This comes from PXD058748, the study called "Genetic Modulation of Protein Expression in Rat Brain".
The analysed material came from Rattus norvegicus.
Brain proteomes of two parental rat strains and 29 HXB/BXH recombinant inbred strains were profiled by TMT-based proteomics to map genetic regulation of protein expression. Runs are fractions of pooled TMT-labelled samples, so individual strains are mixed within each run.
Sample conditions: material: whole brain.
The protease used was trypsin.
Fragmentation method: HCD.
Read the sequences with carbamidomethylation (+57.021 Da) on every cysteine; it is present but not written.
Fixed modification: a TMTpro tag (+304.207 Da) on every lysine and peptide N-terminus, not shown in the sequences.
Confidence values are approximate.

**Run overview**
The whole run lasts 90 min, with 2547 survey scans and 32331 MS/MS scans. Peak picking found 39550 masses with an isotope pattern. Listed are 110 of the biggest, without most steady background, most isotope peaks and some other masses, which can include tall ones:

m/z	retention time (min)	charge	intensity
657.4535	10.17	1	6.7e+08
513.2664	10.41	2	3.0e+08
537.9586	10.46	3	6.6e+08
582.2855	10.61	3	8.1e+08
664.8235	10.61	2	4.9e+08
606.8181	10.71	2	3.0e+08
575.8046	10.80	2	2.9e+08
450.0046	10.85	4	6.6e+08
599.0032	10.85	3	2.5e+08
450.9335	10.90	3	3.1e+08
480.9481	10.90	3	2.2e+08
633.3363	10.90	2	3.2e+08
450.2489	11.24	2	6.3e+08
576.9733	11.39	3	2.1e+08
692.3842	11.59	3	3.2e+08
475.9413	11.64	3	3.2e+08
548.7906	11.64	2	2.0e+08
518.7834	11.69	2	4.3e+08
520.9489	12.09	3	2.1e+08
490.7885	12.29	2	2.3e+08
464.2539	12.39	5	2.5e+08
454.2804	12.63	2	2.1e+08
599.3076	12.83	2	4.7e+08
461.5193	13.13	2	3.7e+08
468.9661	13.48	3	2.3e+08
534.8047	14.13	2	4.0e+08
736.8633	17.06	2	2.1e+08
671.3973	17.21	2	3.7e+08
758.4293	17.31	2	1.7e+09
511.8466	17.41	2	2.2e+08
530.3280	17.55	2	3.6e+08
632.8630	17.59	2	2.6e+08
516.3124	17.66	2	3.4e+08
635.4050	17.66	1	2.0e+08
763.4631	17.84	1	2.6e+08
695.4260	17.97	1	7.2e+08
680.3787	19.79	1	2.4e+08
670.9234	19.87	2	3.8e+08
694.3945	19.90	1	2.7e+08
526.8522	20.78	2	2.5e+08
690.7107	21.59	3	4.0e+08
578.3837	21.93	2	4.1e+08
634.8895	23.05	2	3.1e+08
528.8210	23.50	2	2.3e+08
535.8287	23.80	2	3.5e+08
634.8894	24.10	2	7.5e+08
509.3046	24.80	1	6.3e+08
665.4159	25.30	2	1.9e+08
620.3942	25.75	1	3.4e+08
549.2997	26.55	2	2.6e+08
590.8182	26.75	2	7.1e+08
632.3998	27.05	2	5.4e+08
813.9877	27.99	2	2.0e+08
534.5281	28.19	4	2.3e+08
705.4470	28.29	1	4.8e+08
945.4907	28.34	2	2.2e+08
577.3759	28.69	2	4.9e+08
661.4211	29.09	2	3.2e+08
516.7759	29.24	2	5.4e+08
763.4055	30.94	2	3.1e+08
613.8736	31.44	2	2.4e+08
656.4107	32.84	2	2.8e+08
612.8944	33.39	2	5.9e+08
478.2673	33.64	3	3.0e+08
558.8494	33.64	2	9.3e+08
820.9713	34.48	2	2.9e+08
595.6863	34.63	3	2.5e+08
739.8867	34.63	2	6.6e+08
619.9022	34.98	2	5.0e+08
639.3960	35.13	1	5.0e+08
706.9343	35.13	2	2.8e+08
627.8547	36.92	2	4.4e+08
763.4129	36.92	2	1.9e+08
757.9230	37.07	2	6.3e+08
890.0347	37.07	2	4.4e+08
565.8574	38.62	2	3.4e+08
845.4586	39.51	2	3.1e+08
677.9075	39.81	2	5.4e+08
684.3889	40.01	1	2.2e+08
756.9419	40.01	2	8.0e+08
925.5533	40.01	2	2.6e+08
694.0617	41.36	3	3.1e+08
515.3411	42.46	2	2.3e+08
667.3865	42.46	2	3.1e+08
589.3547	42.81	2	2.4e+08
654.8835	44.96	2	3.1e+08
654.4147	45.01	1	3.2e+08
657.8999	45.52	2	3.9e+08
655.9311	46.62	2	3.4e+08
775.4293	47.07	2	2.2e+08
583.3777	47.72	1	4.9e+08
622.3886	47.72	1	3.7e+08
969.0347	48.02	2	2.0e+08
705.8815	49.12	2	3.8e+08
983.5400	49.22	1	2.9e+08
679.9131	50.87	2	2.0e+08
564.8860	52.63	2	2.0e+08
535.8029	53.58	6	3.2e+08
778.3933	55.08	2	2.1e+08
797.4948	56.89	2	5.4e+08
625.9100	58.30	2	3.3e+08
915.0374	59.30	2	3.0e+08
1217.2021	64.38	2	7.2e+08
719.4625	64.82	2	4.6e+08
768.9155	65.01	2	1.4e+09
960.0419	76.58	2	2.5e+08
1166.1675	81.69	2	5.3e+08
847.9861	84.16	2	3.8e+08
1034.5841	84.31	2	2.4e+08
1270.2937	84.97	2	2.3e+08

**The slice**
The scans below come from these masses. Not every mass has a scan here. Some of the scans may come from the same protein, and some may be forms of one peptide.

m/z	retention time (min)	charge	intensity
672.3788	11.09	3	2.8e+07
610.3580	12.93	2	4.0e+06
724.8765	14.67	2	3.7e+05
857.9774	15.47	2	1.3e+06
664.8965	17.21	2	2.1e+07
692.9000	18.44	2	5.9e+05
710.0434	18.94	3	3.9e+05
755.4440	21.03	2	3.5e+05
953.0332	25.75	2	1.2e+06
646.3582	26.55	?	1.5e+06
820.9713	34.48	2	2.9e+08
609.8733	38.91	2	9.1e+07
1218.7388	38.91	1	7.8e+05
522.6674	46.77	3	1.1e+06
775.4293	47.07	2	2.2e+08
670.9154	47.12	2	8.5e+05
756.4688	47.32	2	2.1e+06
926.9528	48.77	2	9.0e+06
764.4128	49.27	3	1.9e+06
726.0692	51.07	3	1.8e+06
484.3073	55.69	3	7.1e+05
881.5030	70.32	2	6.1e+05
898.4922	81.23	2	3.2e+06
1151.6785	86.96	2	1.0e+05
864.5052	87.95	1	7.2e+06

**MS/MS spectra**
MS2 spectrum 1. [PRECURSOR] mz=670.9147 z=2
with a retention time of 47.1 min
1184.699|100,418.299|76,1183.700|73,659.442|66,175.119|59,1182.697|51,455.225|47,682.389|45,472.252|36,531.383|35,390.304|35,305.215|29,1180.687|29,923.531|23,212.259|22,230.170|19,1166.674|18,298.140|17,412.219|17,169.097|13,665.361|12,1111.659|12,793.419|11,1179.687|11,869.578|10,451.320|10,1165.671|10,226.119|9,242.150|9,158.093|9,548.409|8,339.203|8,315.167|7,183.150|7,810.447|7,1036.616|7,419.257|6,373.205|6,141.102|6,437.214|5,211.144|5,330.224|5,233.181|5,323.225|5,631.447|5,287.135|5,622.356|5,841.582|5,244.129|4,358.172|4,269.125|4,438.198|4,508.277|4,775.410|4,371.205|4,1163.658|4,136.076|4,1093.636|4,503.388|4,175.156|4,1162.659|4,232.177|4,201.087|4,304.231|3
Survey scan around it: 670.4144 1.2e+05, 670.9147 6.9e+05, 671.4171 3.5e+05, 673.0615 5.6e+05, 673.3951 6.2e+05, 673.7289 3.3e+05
Fragment annotation:
- b1+, 418.299
- b3+, 659.442
- y1+, 175.119
- y4-NH3+, 455.225
- y6+, 682.389
- y4+, 472.252
- b2+, 531.383
- a1+, 390.304
- cleaved tag, 305.215
- y8+, 923.531
- internal PAE, 298.140
- internal PA, 169.097
- y6-NH3+, 665.361
- y7-NH3+, 793.419
- b5+, 869.578
- internal QP, 226.119
- internal LQ, 242.150
- y1-NH3+, 158.093
- internal LQP, 339.203
- internal PL-CO, 183.150
- y7+, 810.447
- internal PA-CO, 141.102
- internal PL, 211.144
- a3+, 631.447
- y2-NH3+, 287.135
- a5+, 841.582
- y3-NH3+, 358.172
- internal PLPAE, 508.277
- a2+, 503.388
- internal AE, 201.087
Best hit: LLQPLPAER (99%)

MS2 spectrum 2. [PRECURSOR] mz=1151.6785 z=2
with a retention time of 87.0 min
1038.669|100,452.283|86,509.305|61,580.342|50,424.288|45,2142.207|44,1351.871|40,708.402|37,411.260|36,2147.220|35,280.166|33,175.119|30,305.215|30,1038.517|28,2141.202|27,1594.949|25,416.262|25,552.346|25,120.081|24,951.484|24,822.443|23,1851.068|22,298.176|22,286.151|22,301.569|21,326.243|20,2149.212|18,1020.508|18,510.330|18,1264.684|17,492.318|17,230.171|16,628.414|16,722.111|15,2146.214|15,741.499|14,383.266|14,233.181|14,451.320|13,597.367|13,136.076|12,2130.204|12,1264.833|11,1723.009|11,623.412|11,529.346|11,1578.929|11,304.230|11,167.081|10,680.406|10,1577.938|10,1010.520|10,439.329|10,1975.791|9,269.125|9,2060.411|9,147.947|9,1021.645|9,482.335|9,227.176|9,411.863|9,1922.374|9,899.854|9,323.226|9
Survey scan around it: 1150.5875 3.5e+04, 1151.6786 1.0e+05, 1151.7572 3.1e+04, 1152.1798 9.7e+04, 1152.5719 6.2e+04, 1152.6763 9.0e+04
Fragment annotation:
- y9+, 1038.669
- b1+, 452.283
- b2+, 509.305
- b3+, 580.342
- a1+, 424.288
- y12+, 1351.871
- b4+, 708.402
- internal SLLP, 411.260
- internal LPS-H2O, 280.166
- y1+, 175.119
- cleaved tag, 305.215
- b7+, 1038.517
- y14+, 1594.949
- y3+, 416.262
- a3+, 552.346
- immonium F, 120.081
- b6+, 951.484
- b5+, 822.443
- y17+, 1851.068
- internal LPS, 298.176
- y2-NH3+, 286.151
- internal ILV, 326.243
- b7-H2O+, 1020.508
- internal PSILV, 510.330
- b9+, 1264.684
- y5+, 628.414
- y6+, 741.499
- y11+, 1264.833
- y15+, 1723.009
- internal PSILVL, 623.412
- y4+, 529.346
- y14-NH3+ M+1, 1578.929
- a4+, 680.406
- y14-NH3+, 1577.938
- a7+, 1010.520
- internal ILVL, 439.329
- y9-NH3+, 1021.645
- internal LL, 227.176
Best hit: FGAQNESLLPSILVLLQR (99%)

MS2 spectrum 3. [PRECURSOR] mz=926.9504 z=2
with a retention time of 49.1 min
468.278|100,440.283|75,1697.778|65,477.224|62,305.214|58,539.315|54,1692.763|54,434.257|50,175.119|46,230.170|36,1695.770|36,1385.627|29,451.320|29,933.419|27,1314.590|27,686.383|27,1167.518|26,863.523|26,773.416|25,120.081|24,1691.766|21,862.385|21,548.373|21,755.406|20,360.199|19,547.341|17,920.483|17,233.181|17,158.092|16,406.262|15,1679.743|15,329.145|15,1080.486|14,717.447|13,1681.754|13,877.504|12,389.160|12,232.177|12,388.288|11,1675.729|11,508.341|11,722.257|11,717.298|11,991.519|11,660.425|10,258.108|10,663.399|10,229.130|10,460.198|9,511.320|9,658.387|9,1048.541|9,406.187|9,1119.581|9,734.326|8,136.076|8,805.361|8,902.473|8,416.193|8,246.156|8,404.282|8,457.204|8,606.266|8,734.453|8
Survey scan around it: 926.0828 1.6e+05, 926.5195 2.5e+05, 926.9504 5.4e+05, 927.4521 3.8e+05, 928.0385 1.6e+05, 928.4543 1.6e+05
Fragment annotation:
- b1+, 468.278
- a1+, 440.283
- y4+, 477.224
- cleaved tag, 305.214
- b2+, 539.315
- y1+, 175.119
- y13+, 1385.627
- y9+, 933.419
- y12+, 1314.590
- b3+, 686.383
- y11+, 1167.518
- b4+, 773.416
- immonium F, 120.081
- y8+, 862.385
- b4-H2O+, 755.406
- b5+, 920.483
- y1-NH3+, 158.092
- internal AQE, 329.145
- y10+, 1080.486
- y3-NH3+, 389.160
- y6-NH3+, 717.298
- b6+, 991.519
- internal QE, 258.108
- y2-NH3+, 229.130
- y4-NH3+, 460.198
- a2+, 511.320
- a3+, 658.387
- b7+, 1048.541
- y3+, 406.187
- b8+, 1119.581
- y6+, 734.326
- immonium Y, 136.076
- y7+, 805.361
- b5-H2O+, 902.473
- y2+, 246.156
- y5+, 606.266
Best hit: YAFSFAGAQEACAR (99%)

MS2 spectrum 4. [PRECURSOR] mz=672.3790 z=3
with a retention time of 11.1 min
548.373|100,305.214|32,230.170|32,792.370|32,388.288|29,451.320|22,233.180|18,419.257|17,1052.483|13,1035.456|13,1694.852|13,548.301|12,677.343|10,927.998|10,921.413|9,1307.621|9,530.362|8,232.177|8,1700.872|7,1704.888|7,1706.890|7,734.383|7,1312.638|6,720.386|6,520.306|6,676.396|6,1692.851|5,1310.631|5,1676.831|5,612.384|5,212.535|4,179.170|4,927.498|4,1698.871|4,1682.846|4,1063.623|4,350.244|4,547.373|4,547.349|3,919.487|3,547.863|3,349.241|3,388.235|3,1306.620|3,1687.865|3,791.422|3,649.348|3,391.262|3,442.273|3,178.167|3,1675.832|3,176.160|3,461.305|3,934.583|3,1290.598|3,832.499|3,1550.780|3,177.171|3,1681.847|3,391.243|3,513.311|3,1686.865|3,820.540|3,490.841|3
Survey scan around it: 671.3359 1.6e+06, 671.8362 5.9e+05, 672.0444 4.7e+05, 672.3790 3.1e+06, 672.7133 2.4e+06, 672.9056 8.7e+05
Fragment annotation:
- y2+, 548.373
- cleaved tag, 305.214
- b4+, 792.370
- y1+, 451.320
- b1+, 419.257
- b6+, 1035.456
- b2+, 548.301
- b3+, 677.343
- b5+, 921.413
- y2-H2O+, 530.362
- b7++, 734.383
- a2+, 520.306
- internal ENK, 676.396
- y5++, 612.384
- internal NK, 547.349
- y4++, 547.863
- internal DENK, 791.422
- a3+, 649.348
- a1+, 391.262
- y3++, 490.841
Best hit: NEEDENKPK (99%)

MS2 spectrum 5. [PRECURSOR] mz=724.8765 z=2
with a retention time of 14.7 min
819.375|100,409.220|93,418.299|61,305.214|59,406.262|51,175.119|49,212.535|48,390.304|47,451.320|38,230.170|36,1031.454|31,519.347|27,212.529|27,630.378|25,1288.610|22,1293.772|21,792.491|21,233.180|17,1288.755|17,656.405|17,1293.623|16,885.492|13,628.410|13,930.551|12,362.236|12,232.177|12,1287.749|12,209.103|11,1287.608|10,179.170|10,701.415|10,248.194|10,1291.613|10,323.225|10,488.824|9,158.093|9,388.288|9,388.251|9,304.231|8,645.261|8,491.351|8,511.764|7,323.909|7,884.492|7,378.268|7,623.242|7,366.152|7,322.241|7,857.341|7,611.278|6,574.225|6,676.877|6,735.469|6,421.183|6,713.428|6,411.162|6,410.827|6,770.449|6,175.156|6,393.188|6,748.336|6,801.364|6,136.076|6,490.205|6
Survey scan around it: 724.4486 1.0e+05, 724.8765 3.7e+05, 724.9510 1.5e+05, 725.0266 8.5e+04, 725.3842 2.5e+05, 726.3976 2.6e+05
Fragment annotation:
- y7+, 819.375
- y3+, 409.220
- b1+, 418.299
- cleaved tag, 305.214
- y1+, 175.119
- a1+, 390.304
- y9+, 1031.454
- b3+, 630.378
- b4+, 701.415
- y1-NH3+, 158.093
- b7-H2O++, 511.764
- internal PDAHSD, 623.242
- y5+, 611.278
- internal PDAH, 421.183
- internal DAHS, 411.162
- y6+, 748.336
- y7-H2O+, 801.364
- immonium Y, 136.076
Best hit: LPDAHSDYAR (99%)

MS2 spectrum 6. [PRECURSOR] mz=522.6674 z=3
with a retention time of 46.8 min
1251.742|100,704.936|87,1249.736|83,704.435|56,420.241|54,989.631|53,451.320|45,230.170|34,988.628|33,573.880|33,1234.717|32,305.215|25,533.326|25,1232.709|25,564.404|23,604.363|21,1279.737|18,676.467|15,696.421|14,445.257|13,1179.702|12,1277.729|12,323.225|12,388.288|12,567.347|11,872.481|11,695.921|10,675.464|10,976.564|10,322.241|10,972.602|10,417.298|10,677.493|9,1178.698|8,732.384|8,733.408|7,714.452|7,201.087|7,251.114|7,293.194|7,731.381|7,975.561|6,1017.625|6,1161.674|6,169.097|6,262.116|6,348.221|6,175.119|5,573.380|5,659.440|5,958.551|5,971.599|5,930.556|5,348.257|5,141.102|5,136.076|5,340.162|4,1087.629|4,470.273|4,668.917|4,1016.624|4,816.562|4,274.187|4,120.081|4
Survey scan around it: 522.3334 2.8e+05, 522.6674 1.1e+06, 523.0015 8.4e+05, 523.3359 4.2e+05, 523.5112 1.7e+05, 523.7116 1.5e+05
Fragment annotation:
- b1+, 420.241
- y1+, 451.320
- y7++, 573.880
- cleaved tag, 305.215
- b2+, 533.326
- y2+, 564.404
- b3+, 604.363
- b5++, 445.257
- b5-NH3+, 872.481
- y4++, 417.298
- y3+, 677.493
- b4+, 733.408
- internal IAER, 470.273
- y4-NH3+, 816.562
Best hit: DIAERLLK (99%)

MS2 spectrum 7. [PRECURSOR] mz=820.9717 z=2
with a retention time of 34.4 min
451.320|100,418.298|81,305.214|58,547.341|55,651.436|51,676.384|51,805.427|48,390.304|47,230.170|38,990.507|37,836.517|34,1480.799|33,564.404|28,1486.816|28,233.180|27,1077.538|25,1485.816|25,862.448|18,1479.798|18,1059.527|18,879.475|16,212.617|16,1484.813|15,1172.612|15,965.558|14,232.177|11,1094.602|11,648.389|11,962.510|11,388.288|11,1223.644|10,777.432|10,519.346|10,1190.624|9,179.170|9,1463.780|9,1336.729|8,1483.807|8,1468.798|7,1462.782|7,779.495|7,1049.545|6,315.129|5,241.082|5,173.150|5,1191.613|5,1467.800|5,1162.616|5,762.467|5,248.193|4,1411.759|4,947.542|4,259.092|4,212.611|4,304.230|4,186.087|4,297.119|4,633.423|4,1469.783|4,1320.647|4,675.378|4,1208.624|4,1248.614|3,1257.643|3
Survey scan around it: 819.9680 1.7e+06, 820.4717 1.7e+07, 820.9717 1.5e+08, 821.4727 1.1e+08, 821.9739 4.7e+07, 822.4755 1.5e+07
Fragment annotation:
- y1+, 451.320
- b1+, 418.298
- cleaved tag, 305.214
- b2+, 547.341
- y3+, 651.436
- b3+, 676.384
- b4+, 805.427
- a1+, 390.304
- b6+, 990.507
- y5+, 836.517
- y2+, 564.404
- b7+, 1077.538
- b5+, 862.448
- b7-H2O+, 1059.527
- b8-H2O+, 1172.612
- y6+, 965.558
- y7+, 1094.602
- a3+, 648.389
- a6+, 962.510
- y8+, 1223.644
- a4+, 777.432
- a2+, 519.346
- b8+, 1190.624
- y4+, 779.495
- a7+, 1049.545
- internal EGQ, 315.129
- internal EE-H2O, 241.082
- y4-NH3+, 762.467
- y6-H2O+, 947.542
- internal EE, 259.092
- internal GQ, 186.087
- internal EGQ-H2O, 297.119
- y3-H2O+, 633.423
Best hit: LEEEGQSLK (99%)

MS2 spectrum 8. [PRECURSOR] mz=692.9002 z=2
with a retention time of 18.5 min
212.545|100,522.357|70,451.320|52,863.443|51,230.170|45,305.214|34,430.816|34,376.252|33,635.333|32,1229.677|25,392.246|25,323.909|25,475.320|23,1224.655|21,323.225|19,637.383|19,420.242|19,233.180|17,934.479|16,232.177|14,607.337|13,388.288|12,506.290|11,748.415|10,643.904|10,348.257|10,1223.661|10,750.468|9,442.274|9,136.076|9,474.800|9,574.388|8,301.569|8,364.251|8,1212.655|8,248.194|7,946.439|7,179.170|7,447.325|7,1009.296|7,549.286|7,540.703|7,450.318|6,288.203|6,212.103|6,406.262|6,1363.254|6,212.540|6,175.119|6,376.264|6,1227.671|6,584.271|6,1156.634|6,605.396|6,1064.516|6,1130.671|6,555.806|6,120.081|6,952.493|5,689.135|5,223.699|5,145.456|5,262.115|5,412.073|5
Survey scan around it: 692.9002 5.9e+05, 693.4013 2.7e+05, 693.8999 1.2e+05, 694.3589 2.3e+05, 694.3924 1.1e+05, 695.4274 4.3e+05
Fragment annotation:
- y2+, 522.357
- y1+, 451.320
- b5+, 863.443
- cleaved tag, 305.214
- b3+, 635.333
- b1+, 392.246
- y3+, 637.383
- b6+, 934.479
- a3+, 607.337
- b2+, 506.290
- b4+, 748.415
- y4+, 750.468
- a1+, 364.251
Best hit: SNELDAK (98%)

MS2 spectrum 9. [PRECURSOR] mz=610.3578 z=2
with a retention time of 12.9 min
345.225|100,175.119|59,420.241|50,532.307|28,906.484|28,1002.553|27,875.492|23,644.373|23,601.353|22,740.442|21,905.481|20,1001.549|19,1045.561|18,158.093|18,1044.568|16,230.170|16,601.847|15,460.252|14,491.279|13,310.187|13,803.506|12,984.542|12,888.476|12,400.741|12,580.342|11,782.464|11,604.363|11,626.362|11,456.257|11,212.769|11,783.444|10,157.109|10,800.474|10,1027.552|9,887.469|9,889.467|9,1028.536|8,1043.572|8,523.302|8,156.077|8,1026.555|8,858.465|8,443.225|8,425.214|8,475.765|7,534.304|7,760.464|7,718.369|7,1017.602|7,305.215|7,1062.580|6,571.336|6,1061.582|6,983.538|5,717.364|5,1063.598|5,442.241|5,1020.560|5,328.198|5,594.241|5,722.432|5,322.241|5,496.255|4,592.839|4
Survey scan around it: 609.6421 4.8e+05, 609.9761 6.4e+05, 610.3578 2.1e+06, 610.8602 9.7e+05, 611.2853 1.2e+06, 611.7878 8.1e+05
Fragment annotation:
- y3+, 345.225
- y1+, 175.119
- b1+, 420.241
- b5+, 875.492
- precursor-H2O++, 601.353
- y1-NH3+, 158.093
- precursor-NH3++, 601.847
- y4+, 460.252
- b2+, 491.279
- y7++, 400.741
- y7-H2O+, 782.464
- b3+, 604.363
- internal AIRD, 456.257
- y7-NH3+, 783.444
- y1-H2O+, 157.109
- y7+, 800.474
- b7++, 523.302
- b5-NH3+, 858.465
- y4-NH3+, 443.225
- b4+, 760.464
- cleaved tag, 305.215
- y4-H2O+, 442.241
- y3-NH3+, 328.198
Best hit: DAIRDGLR (85%); or DALRDGLR (10%)
The sequence fits with Ile and with Leu.

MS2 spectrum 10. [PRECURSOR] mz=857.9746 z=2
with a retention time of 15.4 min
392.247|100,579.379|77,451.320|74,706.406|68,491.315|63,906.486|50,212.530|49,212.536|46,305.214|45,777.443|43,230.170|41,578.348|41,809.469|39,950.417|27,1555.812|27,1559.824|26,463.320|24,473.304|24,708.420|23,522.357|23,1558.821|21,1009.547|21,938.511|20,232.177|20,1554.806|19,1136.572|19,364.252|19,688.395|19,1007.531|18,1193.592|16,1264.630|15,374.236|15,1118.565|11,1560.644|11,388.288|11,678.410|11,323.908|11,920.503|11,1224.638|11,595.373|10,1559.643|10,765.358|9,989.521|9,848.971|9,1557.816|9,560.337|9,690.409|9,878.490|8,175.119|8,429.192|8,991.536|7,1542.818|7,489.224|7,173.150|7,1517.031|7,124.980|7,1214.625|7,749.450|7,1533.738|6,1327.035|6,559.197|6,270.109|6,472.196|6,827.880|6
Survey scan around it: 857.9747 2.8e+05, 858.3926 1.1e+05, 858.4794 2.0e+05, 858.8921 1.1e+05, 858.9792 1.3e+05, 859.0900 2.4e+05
Fragment annotation:
- b1+, 392.247
- y3+, 579.379
- y1+, 451.320
- b4+, 706.406
- b2+, 491.315
- b6+, 906.486
- cleaved tag, 305.214
- b5+, 777.443
- b3+, 578.348
- y5+, 809.469
- a2+, 463.320
- b2-H2O+, 473.304
- y4+, 708.420
- y2+, 522.357
- y7+, 1009.547
- y6+, 938.511
- b8+, 1136.572
- a1+, 364.252
- b4-H2O+, 688.395
- b7+, 1007.531
- b9+, 1193.592
- b10+, 1264.630
- b8-H2O+, 1118.565
- a4+, 678.410
- y6-H2O+, 920.503
- y9+, 1224.638
- b7-H2O+, 989.521
- precursor-H2O++, 848.971
- b3-H2O+, 560.337
- y4-H2O+, 690.409
- a6+, 878.490
- y7-H2O+, 991.536
- a5+, 749.450
Best hit: SVSQAETEGAK (99%)

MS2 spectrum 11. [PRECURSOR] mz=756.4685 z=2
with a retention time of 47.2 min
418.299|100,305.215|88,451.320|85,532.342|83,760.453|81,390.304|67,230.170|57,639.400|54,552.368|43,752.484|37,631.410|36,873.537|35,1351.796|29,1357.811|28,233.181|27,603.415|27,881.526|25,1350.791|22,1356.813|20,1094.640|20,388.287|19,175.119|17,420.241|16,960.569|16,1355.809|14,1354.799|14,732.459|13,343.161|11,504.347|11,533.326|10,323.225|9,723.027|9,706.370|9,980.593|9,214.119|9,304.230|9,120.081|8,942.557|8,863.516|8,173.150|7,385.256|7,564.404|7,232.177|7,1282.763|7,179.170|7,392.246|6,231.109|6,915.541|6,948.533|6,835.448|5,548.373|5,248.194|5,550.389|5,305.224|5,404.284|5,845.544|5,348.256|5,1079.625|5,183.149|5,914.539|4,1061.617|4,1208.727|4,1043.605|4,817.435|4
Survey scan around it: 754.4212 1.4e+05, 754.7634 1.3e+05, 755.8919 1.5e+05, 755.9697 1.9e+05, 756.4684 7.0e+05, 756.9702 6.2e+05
Fragment annotation:
- b1+, 418.299
- cleaved tag, 305.215
- y1+, 451.320
- b2+, 532.342
- b4+, 760.453
- a1+, 390.304
- y3+, 639.400
- y2+, 552.368
- y4+, 752.484
- b3+, 631.410
- b5+, 873.537
- a3+, 603.415
- y5+, 881.526
- y7+, 1094.640
- b6+, 960.569
- a4+, 732.459
- internal NVE, 343.161
- a2+, 504.347
- y6+, 980.593
- internal NV, 214.119
- b6-H2O+, 942.557
- y5-H2O+, 863.516
- a5+, 845.544
- b7+, 1061.617
- b7-H2O+, 1043.605
Best hit: INVELSTK (99%)

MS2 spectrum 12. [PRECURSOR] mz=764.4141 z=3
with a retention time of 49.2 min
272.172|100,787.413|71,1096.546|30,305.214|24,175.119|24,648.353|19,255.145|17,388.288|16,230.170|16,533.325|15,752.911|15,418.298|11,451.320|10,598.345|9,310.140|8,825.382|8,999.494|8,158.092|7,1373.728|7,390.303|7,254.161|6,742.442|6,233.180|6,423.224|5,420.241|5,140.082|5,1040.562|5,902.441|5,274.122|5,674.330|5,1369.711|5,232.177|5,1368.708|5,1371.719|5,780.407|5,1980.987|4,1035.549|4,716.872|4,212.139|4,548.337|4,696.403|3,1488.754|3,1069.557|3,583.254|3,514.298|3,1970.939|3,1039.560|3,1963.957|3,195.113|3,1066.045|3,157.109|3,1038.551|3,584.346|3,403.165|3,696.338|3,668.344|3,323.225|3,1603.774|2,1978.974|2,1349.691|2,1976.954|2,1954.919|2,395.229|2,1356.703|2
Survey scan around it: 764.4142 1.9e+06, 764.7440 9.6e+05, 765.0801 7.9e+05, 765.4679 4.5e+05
Fragment annotation:
- y2+, 272.172
- y6+, 787.413
- y9+, 1096.546
- cleaved tag, 305.214
- y1+, 175.119
- b3+, 648.353
- y2-NH3+, 255.145
- b2+, 533.325
- b8++, 752.911
- b1+, 418.298
- b5++, 598.345
- internal PPD, 310.140
- y8+, 999.494
- y1-NH3+, 158.092
- a1+, 390.303
- y2-H2O+, 254.161
- internal DKPP, 742.442
- internal PPDI, 423.224
- y7+, 902.441
- internal IC, 274.122
- y5+, 674.330
- internal DK, 548.337
- internal PPDIC, 583.254
- y4+, 514.298
- internal PP, 195.113
- y1-H2O+, 157.109
- internal CLE, 403.165
- internal PPDICL, 696.338
Best hit: LDDDKPPDICLEPR (99%)

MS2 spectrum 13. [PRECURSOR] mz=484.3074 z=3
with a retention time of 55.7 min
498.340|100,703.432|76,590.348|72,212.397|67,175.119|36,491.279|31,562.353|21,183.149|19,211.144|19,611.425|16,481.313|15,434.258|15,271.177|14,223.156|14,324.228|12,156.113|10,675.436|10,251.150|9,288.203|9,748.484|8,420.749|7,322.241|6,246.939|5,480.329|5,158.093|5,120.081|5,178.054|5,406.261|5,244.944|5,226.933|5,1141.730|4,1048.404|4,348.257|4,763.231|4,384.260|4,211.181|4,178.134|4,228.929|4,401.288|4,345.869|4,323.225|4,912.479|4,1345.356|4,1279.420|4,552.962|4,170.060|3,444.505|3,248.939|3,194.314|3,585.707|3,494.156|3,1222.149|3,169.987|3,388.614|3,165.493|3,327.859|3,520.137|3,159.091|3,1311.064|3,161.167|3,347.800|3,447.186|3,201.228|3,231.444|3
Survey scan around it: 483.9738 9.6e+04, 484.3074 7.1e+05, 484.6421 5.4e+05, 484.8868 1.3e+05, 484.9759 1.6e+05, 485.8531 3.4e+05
Fragment annotation:
- y4+, 498.340
- b4+, 703.432
- b3+, 590.348
- y1+, 175.119
- b2+, 491.279
- a3+, 562.353
- internal IP-CO, 183.149
- internal IP, 211.144
- y5+, 611.425
- y4-NH3+, 481.313
- b1+, 434.258
- y2-NH3+, 271.177
- internal LH-CO, 223.156
- internal IPI, 324.228
- a4+, 675.436
- internal LH, 251.150
- y2+, 288.203
- y6+, 748.484
- b5++, 420.749
- y4-H2O+, 480.329
- y1-NH3+, 158.093
- a1+, 406.261
- y3-NH3+, 384.260
- y3+, 401.288
Best hit: EGVLHIPIIR (99%)

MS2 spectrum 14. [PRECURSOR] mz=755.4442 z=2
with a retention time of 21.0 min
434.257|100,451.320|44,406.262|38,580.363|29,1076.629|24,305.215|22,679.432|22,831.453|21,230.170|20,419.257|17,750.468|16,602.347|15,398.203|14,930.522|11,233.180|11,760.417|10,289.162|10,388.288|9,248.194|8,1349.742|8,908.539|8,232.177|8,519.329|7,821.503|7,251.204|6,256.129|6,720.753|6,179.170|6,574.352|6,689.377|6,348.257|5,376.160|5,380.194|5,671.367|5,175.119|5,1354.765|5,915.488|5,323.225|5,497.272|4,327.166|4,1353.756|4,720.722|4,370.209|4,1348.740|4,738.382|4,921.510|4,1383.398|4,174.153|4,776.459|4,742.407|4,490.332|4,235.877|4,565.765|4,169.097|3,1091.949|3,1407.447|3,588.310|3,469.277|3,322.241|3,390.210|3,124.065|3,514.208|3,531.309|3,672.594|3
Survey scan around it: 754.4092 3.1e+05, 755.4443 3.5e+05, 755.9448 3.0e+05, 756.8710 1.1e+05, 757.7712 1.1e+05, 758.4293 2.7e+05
Fragment annotation:
- b1+, 434.257
- y1+, 451.320
- a1+, 406.262
- y2+, 580.363
- y8+, 1076.629
- cleaved tag, 305.215
- y3+, 679.432
- b6+, 831.453
- y4+, 750.468
- b3+, 602.347
- internal PASAA, 398.203
- b7+, 930.522
- b5+, 760.417
- y6+, 908.539
- y5+, 821.503
- internal PAS, 256.129
- a3+, 574.352
- b4+, 689.377
- b4-H2O+, 671.367
- internal PASAAV, 497.272
- internal PASA, 327.166
- b5-H2O+, 742.407
- internal PA, 169.097
- b2+, 531.309
Best hit: EPASAAVEK (99%)

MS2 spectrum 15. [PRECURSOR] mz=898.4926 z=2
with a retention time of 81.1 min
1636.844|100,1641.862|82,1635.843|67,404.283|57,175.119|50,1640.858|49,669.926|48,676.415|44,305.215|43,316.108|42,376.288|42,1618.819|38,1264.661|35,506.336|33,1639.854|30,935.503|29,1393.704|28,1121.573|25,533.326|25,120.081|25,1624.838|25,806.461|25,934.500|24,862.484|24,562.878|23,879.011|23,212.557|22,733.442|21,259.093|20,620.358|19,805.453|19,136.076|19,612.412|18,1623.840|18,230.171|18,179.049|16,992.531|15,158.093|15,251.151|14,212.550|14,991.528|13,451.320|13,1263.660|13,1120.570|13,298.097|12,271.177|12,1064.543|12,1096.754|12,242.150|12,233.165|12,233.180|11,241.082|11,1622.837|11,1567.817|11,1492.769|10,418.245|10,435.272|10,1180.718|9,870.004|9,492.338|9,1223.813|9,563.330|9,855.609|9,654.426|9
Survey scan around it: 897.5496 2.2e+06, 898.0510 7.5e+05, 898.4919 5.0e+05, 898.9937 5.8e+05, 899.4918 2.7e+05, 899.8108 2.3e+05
Fragment annotation:
- b1+, 404.283
- y1+, 175.119
- y5+, 676.415
- cleaved tag, 305.215
- a1+, 376.288
- y7+ M+1, 935.503
- b2+, 533.326
- immonium F, 120.081
- y7+, 934.500
- b5+, 862.484
- b4+, 733.442
- b3+, 620.358
- y6+, 805.453
- b6+ M+1, 992.531
- y1-NH3+, 158.093
- b6+, 991.528
- y10+, 1263.660
- b7+, 1120.570
- y2-NH3+, 271.177
- y3-NH3+, 418.245
- y3+, 435.272
- y4+, 563.330
Best hit: VESLEEEIQFLR (99%)

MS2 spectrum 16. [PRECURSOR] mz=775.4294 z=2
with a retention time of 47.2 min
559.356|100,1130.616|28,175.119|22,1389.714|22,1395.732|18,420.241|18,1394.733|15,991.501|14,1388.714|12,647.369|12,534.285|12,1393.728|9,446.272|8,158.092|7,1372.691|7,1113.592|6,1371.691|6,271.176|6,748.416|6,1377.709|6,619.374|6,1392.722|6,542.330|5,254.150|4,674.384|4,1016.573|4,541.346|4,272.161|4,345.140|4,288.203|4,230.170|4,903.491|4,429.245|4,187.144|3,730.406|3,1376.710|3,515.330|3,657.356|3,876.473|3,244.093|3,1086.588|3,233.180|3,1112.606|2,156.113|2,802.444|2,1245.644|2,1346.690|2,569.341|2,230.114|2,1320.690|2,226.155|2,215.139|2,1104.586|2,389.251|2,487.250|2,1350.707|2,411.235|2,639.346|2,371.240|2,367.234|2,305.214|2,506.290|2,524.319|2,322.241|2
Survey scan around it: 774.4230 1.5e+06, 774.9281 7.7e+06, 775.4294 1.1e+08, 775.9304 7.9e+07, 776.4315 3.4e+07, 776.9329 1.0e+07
Fragment annotation:
- y5+, 559.356
- y10+, 1130.616
- y1+, 175.119
- b1+, 420.241
- b6+, 991.501
- b3+, 647.369
- b2+, 534.285
- y4+, 446.272
- y1-NH3+, 158.092
- y10-NH3+, 1113.592
- y2-NH3+, 271.176
- b4+, 748.416
- a3+, 619.374
- y5-NH3+, 542.330
- internal LGT-H2O, 254.150
- y6+, 674.384
- y9+, 1016.573
- y5-H2O+, 541.346
- internal LGT, 272.161
- internal TQD, 345.140
- y2+, 288.203
- y8+, 903.491
- y4-NH3+, 429.245
- internal LT-CO, 187.144
- b4-H2O+, 730.406
- y6-NH3+, 657.356
- b5+, 876.473
- internal QD, 244.093
- y10-H2O+, 1112.606
- y7+, 802.444
- internal TQ, 230.114
- internal LT, 215.139
- b7+, 1104.586
- y3+, 389.251
- y3-H2O+, 371.240
- cleaved tag, 305.214
- a2+, 506.290
Best hit: DNLTQDLGTLR (99%)

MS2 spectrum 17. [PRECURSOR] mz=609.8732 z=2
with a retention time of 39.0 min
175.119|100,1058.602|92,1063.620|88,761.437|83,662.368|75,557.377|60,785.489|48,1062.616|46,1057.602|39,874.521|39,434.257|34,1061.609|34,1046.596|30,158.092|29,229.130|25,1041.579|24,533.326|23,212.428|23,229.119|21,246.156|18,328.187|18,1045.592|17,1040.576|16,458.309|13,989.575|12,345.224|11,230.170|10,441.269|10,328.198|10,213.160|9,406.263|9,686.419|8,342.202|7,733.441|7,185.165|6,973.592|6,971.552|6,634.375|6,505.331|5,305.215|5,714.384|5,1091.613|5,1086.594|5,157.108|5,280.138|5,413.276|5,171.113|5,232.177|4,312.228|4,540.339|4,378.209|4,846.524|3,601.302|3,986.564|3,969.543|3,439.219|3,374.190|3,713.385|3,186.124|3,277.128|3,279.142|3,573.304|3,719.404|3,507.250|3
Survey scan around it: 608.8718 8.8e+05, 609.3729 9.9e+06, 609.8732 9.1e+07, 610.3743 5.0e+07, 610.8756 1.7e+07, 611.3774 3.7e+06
Fragment annotation:
- y1+, 175.119
- b4+, 761.437
- b3+, 662.368
- y5+, 557.377
- y7+, 785.489
- b5+, 874.521
- b1+, 434.257
- y1-NH3+, 158.092
- y2-NH3+, 229.130
- b2+, 533.326
- internal VE, 229.119
- y2+, 246.156
- internal VEV, 328.187
- y4+, 458.309
- y3+, 345.224
- internal VEVL, 441.269
- y3-NH3+, 328.198
- internal VL, 213.160
- a1+, 406.263
- y6+, 686.419
- internal EVL, 342.202
- a4+, 733.441
- internal VL-CO, 185.165
- b6+, 973.592
- a3+, 634.375
- a2+, 505.331
- cleaved tag, 305.215
- y1-H2O+, 157.108
- internal VA, 171.113
- internal VLV, 312.228
- a5+, 846.524
Best hit: EVEVLVAR (99%)

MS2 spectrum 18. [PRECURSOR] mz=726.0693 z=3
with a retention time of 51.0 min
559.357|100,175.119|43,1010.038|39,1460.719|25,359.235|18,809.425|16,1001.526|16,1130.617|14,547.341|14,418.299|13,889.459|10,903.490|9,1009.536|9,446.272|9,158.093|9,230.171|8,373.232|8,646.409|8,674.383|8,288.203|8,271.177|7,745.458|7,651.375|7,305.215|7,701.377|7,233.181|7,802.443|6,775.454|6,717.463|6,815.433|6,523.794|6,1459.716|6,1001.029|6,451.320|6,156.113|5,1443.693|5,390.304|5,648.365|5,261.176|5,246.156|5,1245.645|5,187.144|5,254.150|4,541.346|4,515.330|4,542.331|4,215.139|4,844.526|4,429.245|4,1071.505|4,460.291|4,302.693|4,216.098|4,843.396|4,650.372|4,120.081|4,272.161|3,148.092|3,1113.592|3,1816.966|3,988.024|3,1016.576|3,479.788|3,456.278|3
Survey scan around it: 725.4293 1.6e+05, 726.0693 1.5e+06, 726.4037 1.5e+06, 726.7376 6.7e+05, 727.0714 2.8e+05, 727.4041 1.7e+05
Compared with scan 16, this peptide measures about 626.34 Da heavier. Shared peaks include that scan's y2+, y4+, y5+, y6+, y7+, y8+, y9+ and y10+.
Fragment annotation:
- y5+, 559.357
- y1+, 175.119
- b11++, 809.425
- y10+, 1130.617
- b2+, 547.341
- b1+, 418.299
- y8+, 903.490
- y4+, 446.272
- y1-NH3+, 158.093
- b3+, 646.409
- y6+, 674.383
- y2+, 288.203
- y2-NH3+, 271.177
- cleaved tag, 305.215
- y12++, 701.377
- y7+, 802.443
- b4+, 775.454
- y14++, 815.433
- b6++, 523.794
- a1+, 390.304
- y11+, 1245.645
- internal LT-CO, 187.144
- internal LGT-H2O, 254.150
- y5-H2O+, 541.346
- y5-NH3+, 542.331
- internal LT, 215.139
- y4-NH3+, 429.245
- internal LGT, 272.161
- y10-NH3+, 1113.592
- y9+, 1016.576
Best hit: LEVERDNLTQDLGTLR (99%)

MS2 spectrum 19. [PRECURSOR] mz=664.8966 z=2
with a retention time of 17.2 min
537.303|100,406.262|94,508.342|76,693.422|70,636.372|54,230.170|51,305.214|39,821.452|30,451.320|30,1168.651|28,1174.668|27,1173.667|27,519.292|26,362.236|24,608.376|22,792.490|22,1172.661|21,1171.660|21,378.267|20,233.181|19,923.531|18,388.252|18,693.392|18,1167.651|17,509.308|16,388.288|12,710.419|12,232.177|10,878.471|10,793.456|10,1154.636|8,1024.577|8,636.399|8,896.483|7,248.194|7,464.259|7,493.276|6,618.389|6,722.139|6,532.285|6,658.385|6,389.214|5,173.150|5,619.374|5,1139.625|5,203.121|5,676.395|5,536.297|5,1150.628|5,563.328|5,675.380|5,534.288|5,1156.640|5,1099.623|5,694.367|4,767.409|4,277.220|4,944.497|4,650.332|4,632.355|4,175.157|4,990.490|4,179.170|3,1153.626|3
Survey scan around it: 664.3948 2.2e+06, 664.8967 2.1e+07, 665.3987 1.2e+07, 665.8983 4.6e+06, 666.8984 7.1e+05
Fragment annotation:
- b2+, 537.303
- b1+, 406.262
- y2+, 508.342
- y4+, 693.422
- b3+, 636.372
- cleaved tag, 305.214
- b5+, 821.452
- y1+, 451.320
- b2-H2O+, 519.292
- a3+, 608.376
- y5+, 792.490
- a1+, 378.267
- y6+, 923.531
- b4+, 693.392
- a2+, 509.308
- b6+, 878.471
- a5+, 793.456
- y3+, 636.399
- y3-H2O+, 618.389
- y3-NH3+, 619.374
- y4-NH3+, 676.395
- b4-H2O+, 675.380
Best hit: TMVGQGK (99%)

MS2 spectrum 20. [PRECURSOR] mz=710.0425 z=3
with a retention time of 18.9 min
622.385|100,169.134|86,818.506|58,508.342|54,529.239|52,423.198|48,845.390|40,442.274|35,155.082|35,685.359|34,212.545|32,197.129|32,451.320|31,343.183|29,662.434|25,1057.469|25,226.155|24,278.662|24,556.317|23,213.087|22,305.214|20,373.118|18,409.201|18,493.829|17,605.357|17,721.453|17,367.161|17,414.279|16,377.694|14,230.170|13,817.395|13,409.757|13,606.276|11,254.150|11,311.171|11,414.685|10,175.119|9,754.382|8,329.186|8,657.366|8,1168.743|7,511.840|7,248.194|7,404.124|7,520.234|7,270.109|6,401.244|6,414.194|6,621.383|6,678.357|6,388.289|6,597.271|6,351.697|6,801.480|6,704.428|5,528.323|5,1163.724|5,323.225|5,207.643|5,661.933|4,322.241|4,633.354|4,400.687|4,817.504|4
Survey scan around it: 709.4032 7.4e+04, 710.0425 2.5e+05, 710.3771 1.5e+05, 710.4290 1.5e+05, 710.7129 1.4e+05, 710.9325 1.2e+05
Fragment annotation:
- y3+, 622.385
- internal VP-CO, 169.134
- y5+, 818.506
- y2+, 508.342
- b6++, 529.239
- b4++, 423.198
- b4+, 845.390
- b1+, 442.274
- internal PG, 155.082
- b3+, 685.359
- internal VP, 197.129
- y1+, 451.320
- b3++, 343.183
- b6+, 1057.469
- b2++, 278.662
- b2+, 556.317
- internal PD, 213.087
- cleaved tag, 305.214
- internal CPD, 373.118
- y3-NH3+, 605.357
- y4+, 721.453
- internal PDPG, 367.161
- a1+, 414.279
- a4+, 817.395
- y5++, 409.757
- b8++, 606.276
- internal PGV, 254.150
- internal PVN, 311.171
- b4-NH3++, 414.685
- a3+, 657.366
- internal NEC, 404.124
- b6-H2O++, 520.234
- internal DPG, 270.109
- y5-NH3++, 401.244
- b4-H2O++, 414.194
- b8-H2O++, 597.271
- y5-NH3+, 801.480
- y4-NH3+, 704.428
- a2+, 528.323
Best hit: HNECPDPGVPVNGK (99%)

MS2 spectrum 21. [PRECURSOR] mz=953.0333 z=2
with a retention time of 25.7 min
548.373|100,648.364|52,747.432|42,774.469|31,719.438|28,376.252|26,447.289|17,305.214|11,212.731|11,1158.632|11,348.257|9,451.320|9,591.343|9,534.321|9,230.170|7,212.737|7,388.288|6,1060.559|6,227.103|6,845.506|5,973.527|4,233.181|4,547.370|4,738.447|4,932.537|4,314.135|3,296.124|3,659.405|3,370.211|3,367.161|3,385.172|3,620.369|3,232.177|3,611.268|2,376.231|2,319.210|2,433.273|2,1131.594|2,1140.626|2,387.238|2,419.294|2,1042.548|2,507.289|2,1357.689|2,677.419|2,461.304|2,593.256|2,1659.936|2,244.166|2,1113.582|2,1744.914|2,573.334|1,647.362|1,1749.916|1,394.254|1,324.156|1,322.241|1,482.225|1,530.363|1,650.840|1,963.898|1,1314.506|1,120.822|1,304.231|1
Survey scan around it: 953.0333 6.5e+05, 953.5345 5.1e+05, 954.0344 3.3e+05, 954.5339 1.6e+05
Fragment annotation:
- y2+, 548.373
- b5+, 648.364
- b6+, 747.432
- y4+, 774.469
- a6+, 719.438
- b1+, 376.252
- b2+, 447.289
- cleaved tag, 305.214
- y8+, 1158.632
- a1+, 348.257
- y1+, 451.320
- b4+, 591.343
- b3+, 534.321
- b9+, 1060.559
- internal PE, 227.103
- y5+, 845.506
- b8+, 973.527
- y6+, 932.537
- internal PES, 314.135
- internal PES-H2O, 296.124
- y3-H2O+, 659.405
- internal PESA, 385.172
- a5+, 620.369
- internal PESAPE, 611.268
- b10+, 1131.594
- y8-H2O+, 1140.626
- a2+, 419.294
- b9-H2O+, 1042.548
- b12+, 1357.689
- y3+, 677.419
- b10-H2O+, 1113.582
- b4-H2O+, 573.334
- internal PEP, 324.156
- internal PESAP, 482.225
- y2-H2O+, 530.363
Best hit: AASGGVPESAPEPK (99%)

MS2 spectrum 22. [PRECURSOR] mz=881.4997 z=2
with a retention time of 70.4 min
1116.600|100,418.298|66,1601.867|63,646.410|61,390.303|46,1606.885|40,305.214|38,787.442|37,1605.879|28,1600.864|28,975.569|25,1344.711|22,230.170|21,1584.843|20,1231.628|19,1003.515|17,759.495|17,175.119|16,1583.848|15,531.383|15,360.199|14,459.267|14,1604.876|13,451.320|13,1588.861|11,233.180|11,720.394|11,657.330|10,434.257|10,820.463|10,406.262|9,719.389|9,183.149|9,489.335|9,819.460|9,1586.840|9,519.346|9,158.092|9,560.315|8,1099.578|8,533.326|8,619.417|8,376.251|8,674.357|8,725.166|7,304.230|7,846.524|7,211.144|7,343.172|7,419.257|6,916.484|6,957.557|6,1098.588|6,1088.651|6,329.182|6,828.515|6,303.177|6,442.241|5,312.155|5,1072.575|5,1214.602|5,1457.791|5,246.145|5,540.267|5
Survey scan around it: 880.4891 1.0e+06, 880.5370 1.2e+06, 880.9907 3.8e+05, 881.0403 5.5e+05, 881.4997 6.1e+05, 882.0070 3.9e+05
Fragment annotation:
- y11+, 1116.600
- b1+, 418.298
- b3+, 646.410
- a1+, 390.303
- cleaved tag, 305.214
- y8+, 787.442
- b6+, 975.569
- y13+, 1344.711
- y12+, 1231.628
- y10+, 1003.515
- b4+, 759.495
- y1+, 175.119
- b2+, 531.383
- y4+, 360.199
- y5+, 459.267
- y7-NH3+, 657.330
- y1-NH3+, 158.092
- y6+, 560.315
- y11-NH3+, 1099.578
- y7+, 674.357
- b5+, 846.524
- y4-NH3+, 343.172
- y9+, 916.484
- b6-H2O+, 957.557
- y11-H2O+, 1098.588
- b7+, 1088.651
- internal LNT, 329.182
- b5-H2O+, 828.515
- y3+, 303.177
- y5-NH3+, 442.241
- y12-NH3+, 1214.602
Best hit: LLDISELNTVGAGR (90%)

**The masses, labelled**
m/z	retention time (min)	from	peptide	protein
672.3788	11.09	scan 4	NEEDENKPK	SBF1/SBF2 domain-containing protein (A6IZL7)
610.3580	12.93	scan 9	DAIRDGLR	Cct6a
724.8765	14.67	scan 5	LPDAHSDYAR	Rbm14
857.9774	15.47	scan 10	SVSQAETEGAK	Gcc2
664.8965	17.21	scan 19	TMVGQGK	Aldh4a1
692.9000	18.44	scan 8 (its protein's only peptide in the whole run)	SNELDAK	Ccdc186 (rests on one peptide)
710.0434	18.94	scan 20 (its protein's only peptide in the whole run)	HNECPDPGVPVNGK	Csmd2 (rests on one peptide)
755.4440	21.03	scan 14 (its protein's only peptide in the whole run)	EPASAAVEK	Cul9 (rests on one peptide)
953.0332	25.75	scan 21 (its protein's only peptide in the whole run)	AASGGVPESAPEPK	Hcn3 (rests on one peptide)
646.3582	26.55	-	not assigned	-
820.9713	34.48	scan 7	LEEEGQSLK	Gfap
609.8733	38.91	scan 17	EVEVLVAR	Bcan
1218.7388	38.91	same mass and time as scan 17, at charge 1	EVEVLVAR	Bcan
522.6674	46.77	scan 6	DIAERLLK	SBF1/SBF2 domain-containing protein (A6IZL7)
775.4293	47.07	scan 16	DNLTQDLGTLR	Gfap
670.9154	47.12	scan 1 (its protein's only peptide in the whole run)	LLQPLPAER	Snx15 (rests on one peptide)
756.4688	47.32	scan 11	INVELSTK	Rbm14
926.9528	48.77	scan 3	YAFSFAGAQEACAR	Bcan
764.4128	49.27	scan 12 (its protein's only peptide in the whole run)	LDDDKPPDICLEPR	Phf24 (rests on one peptide)
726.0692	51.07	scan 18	LEVERDNLTQDLGTLR	Gfap
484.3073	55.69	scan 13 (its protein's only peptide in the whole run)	EGVLHIPIIR	Fras1 (rests on one peptide)
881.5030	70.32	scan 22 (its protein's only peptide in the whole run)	LLDISELNTVGAGR	Nelfa (rests on one peptide)
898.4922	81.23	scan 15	VESLEEEIQFLR	Gfap
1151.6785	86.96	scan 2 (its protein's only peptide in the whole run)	FGAQNESLLPSILVLLQR	Copg2 (rests on one peptide)
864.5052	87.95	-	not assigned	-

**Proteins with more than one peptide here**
- Scans 3 and 17: 2 peptides of Brevican core protein (Bcan, P55068). These scans cover residues 86-93 and 167-180 of its 883 residues.
- Scans 4 and 6: 2 peptides of SBF1/SBF2 domain-containing protein (6430548M08Rikl, A6IZL7). These scans cover residues 225-232 and 256-264 of its 407 residues.
- Scans 5 and 11: 2 peptides of RNA-binding protein 14 (Rbm14, M0R9Q1). These scans cover residues 142-149 and 638-647 of its 669 residues.
- Scans 7, 15, 16 and 18: 4 peptides of Glial fibrillary acidic protein (Gfap, P47819). These scans cover residues 135-150, 188-199 and 329-337 of its 430 residues.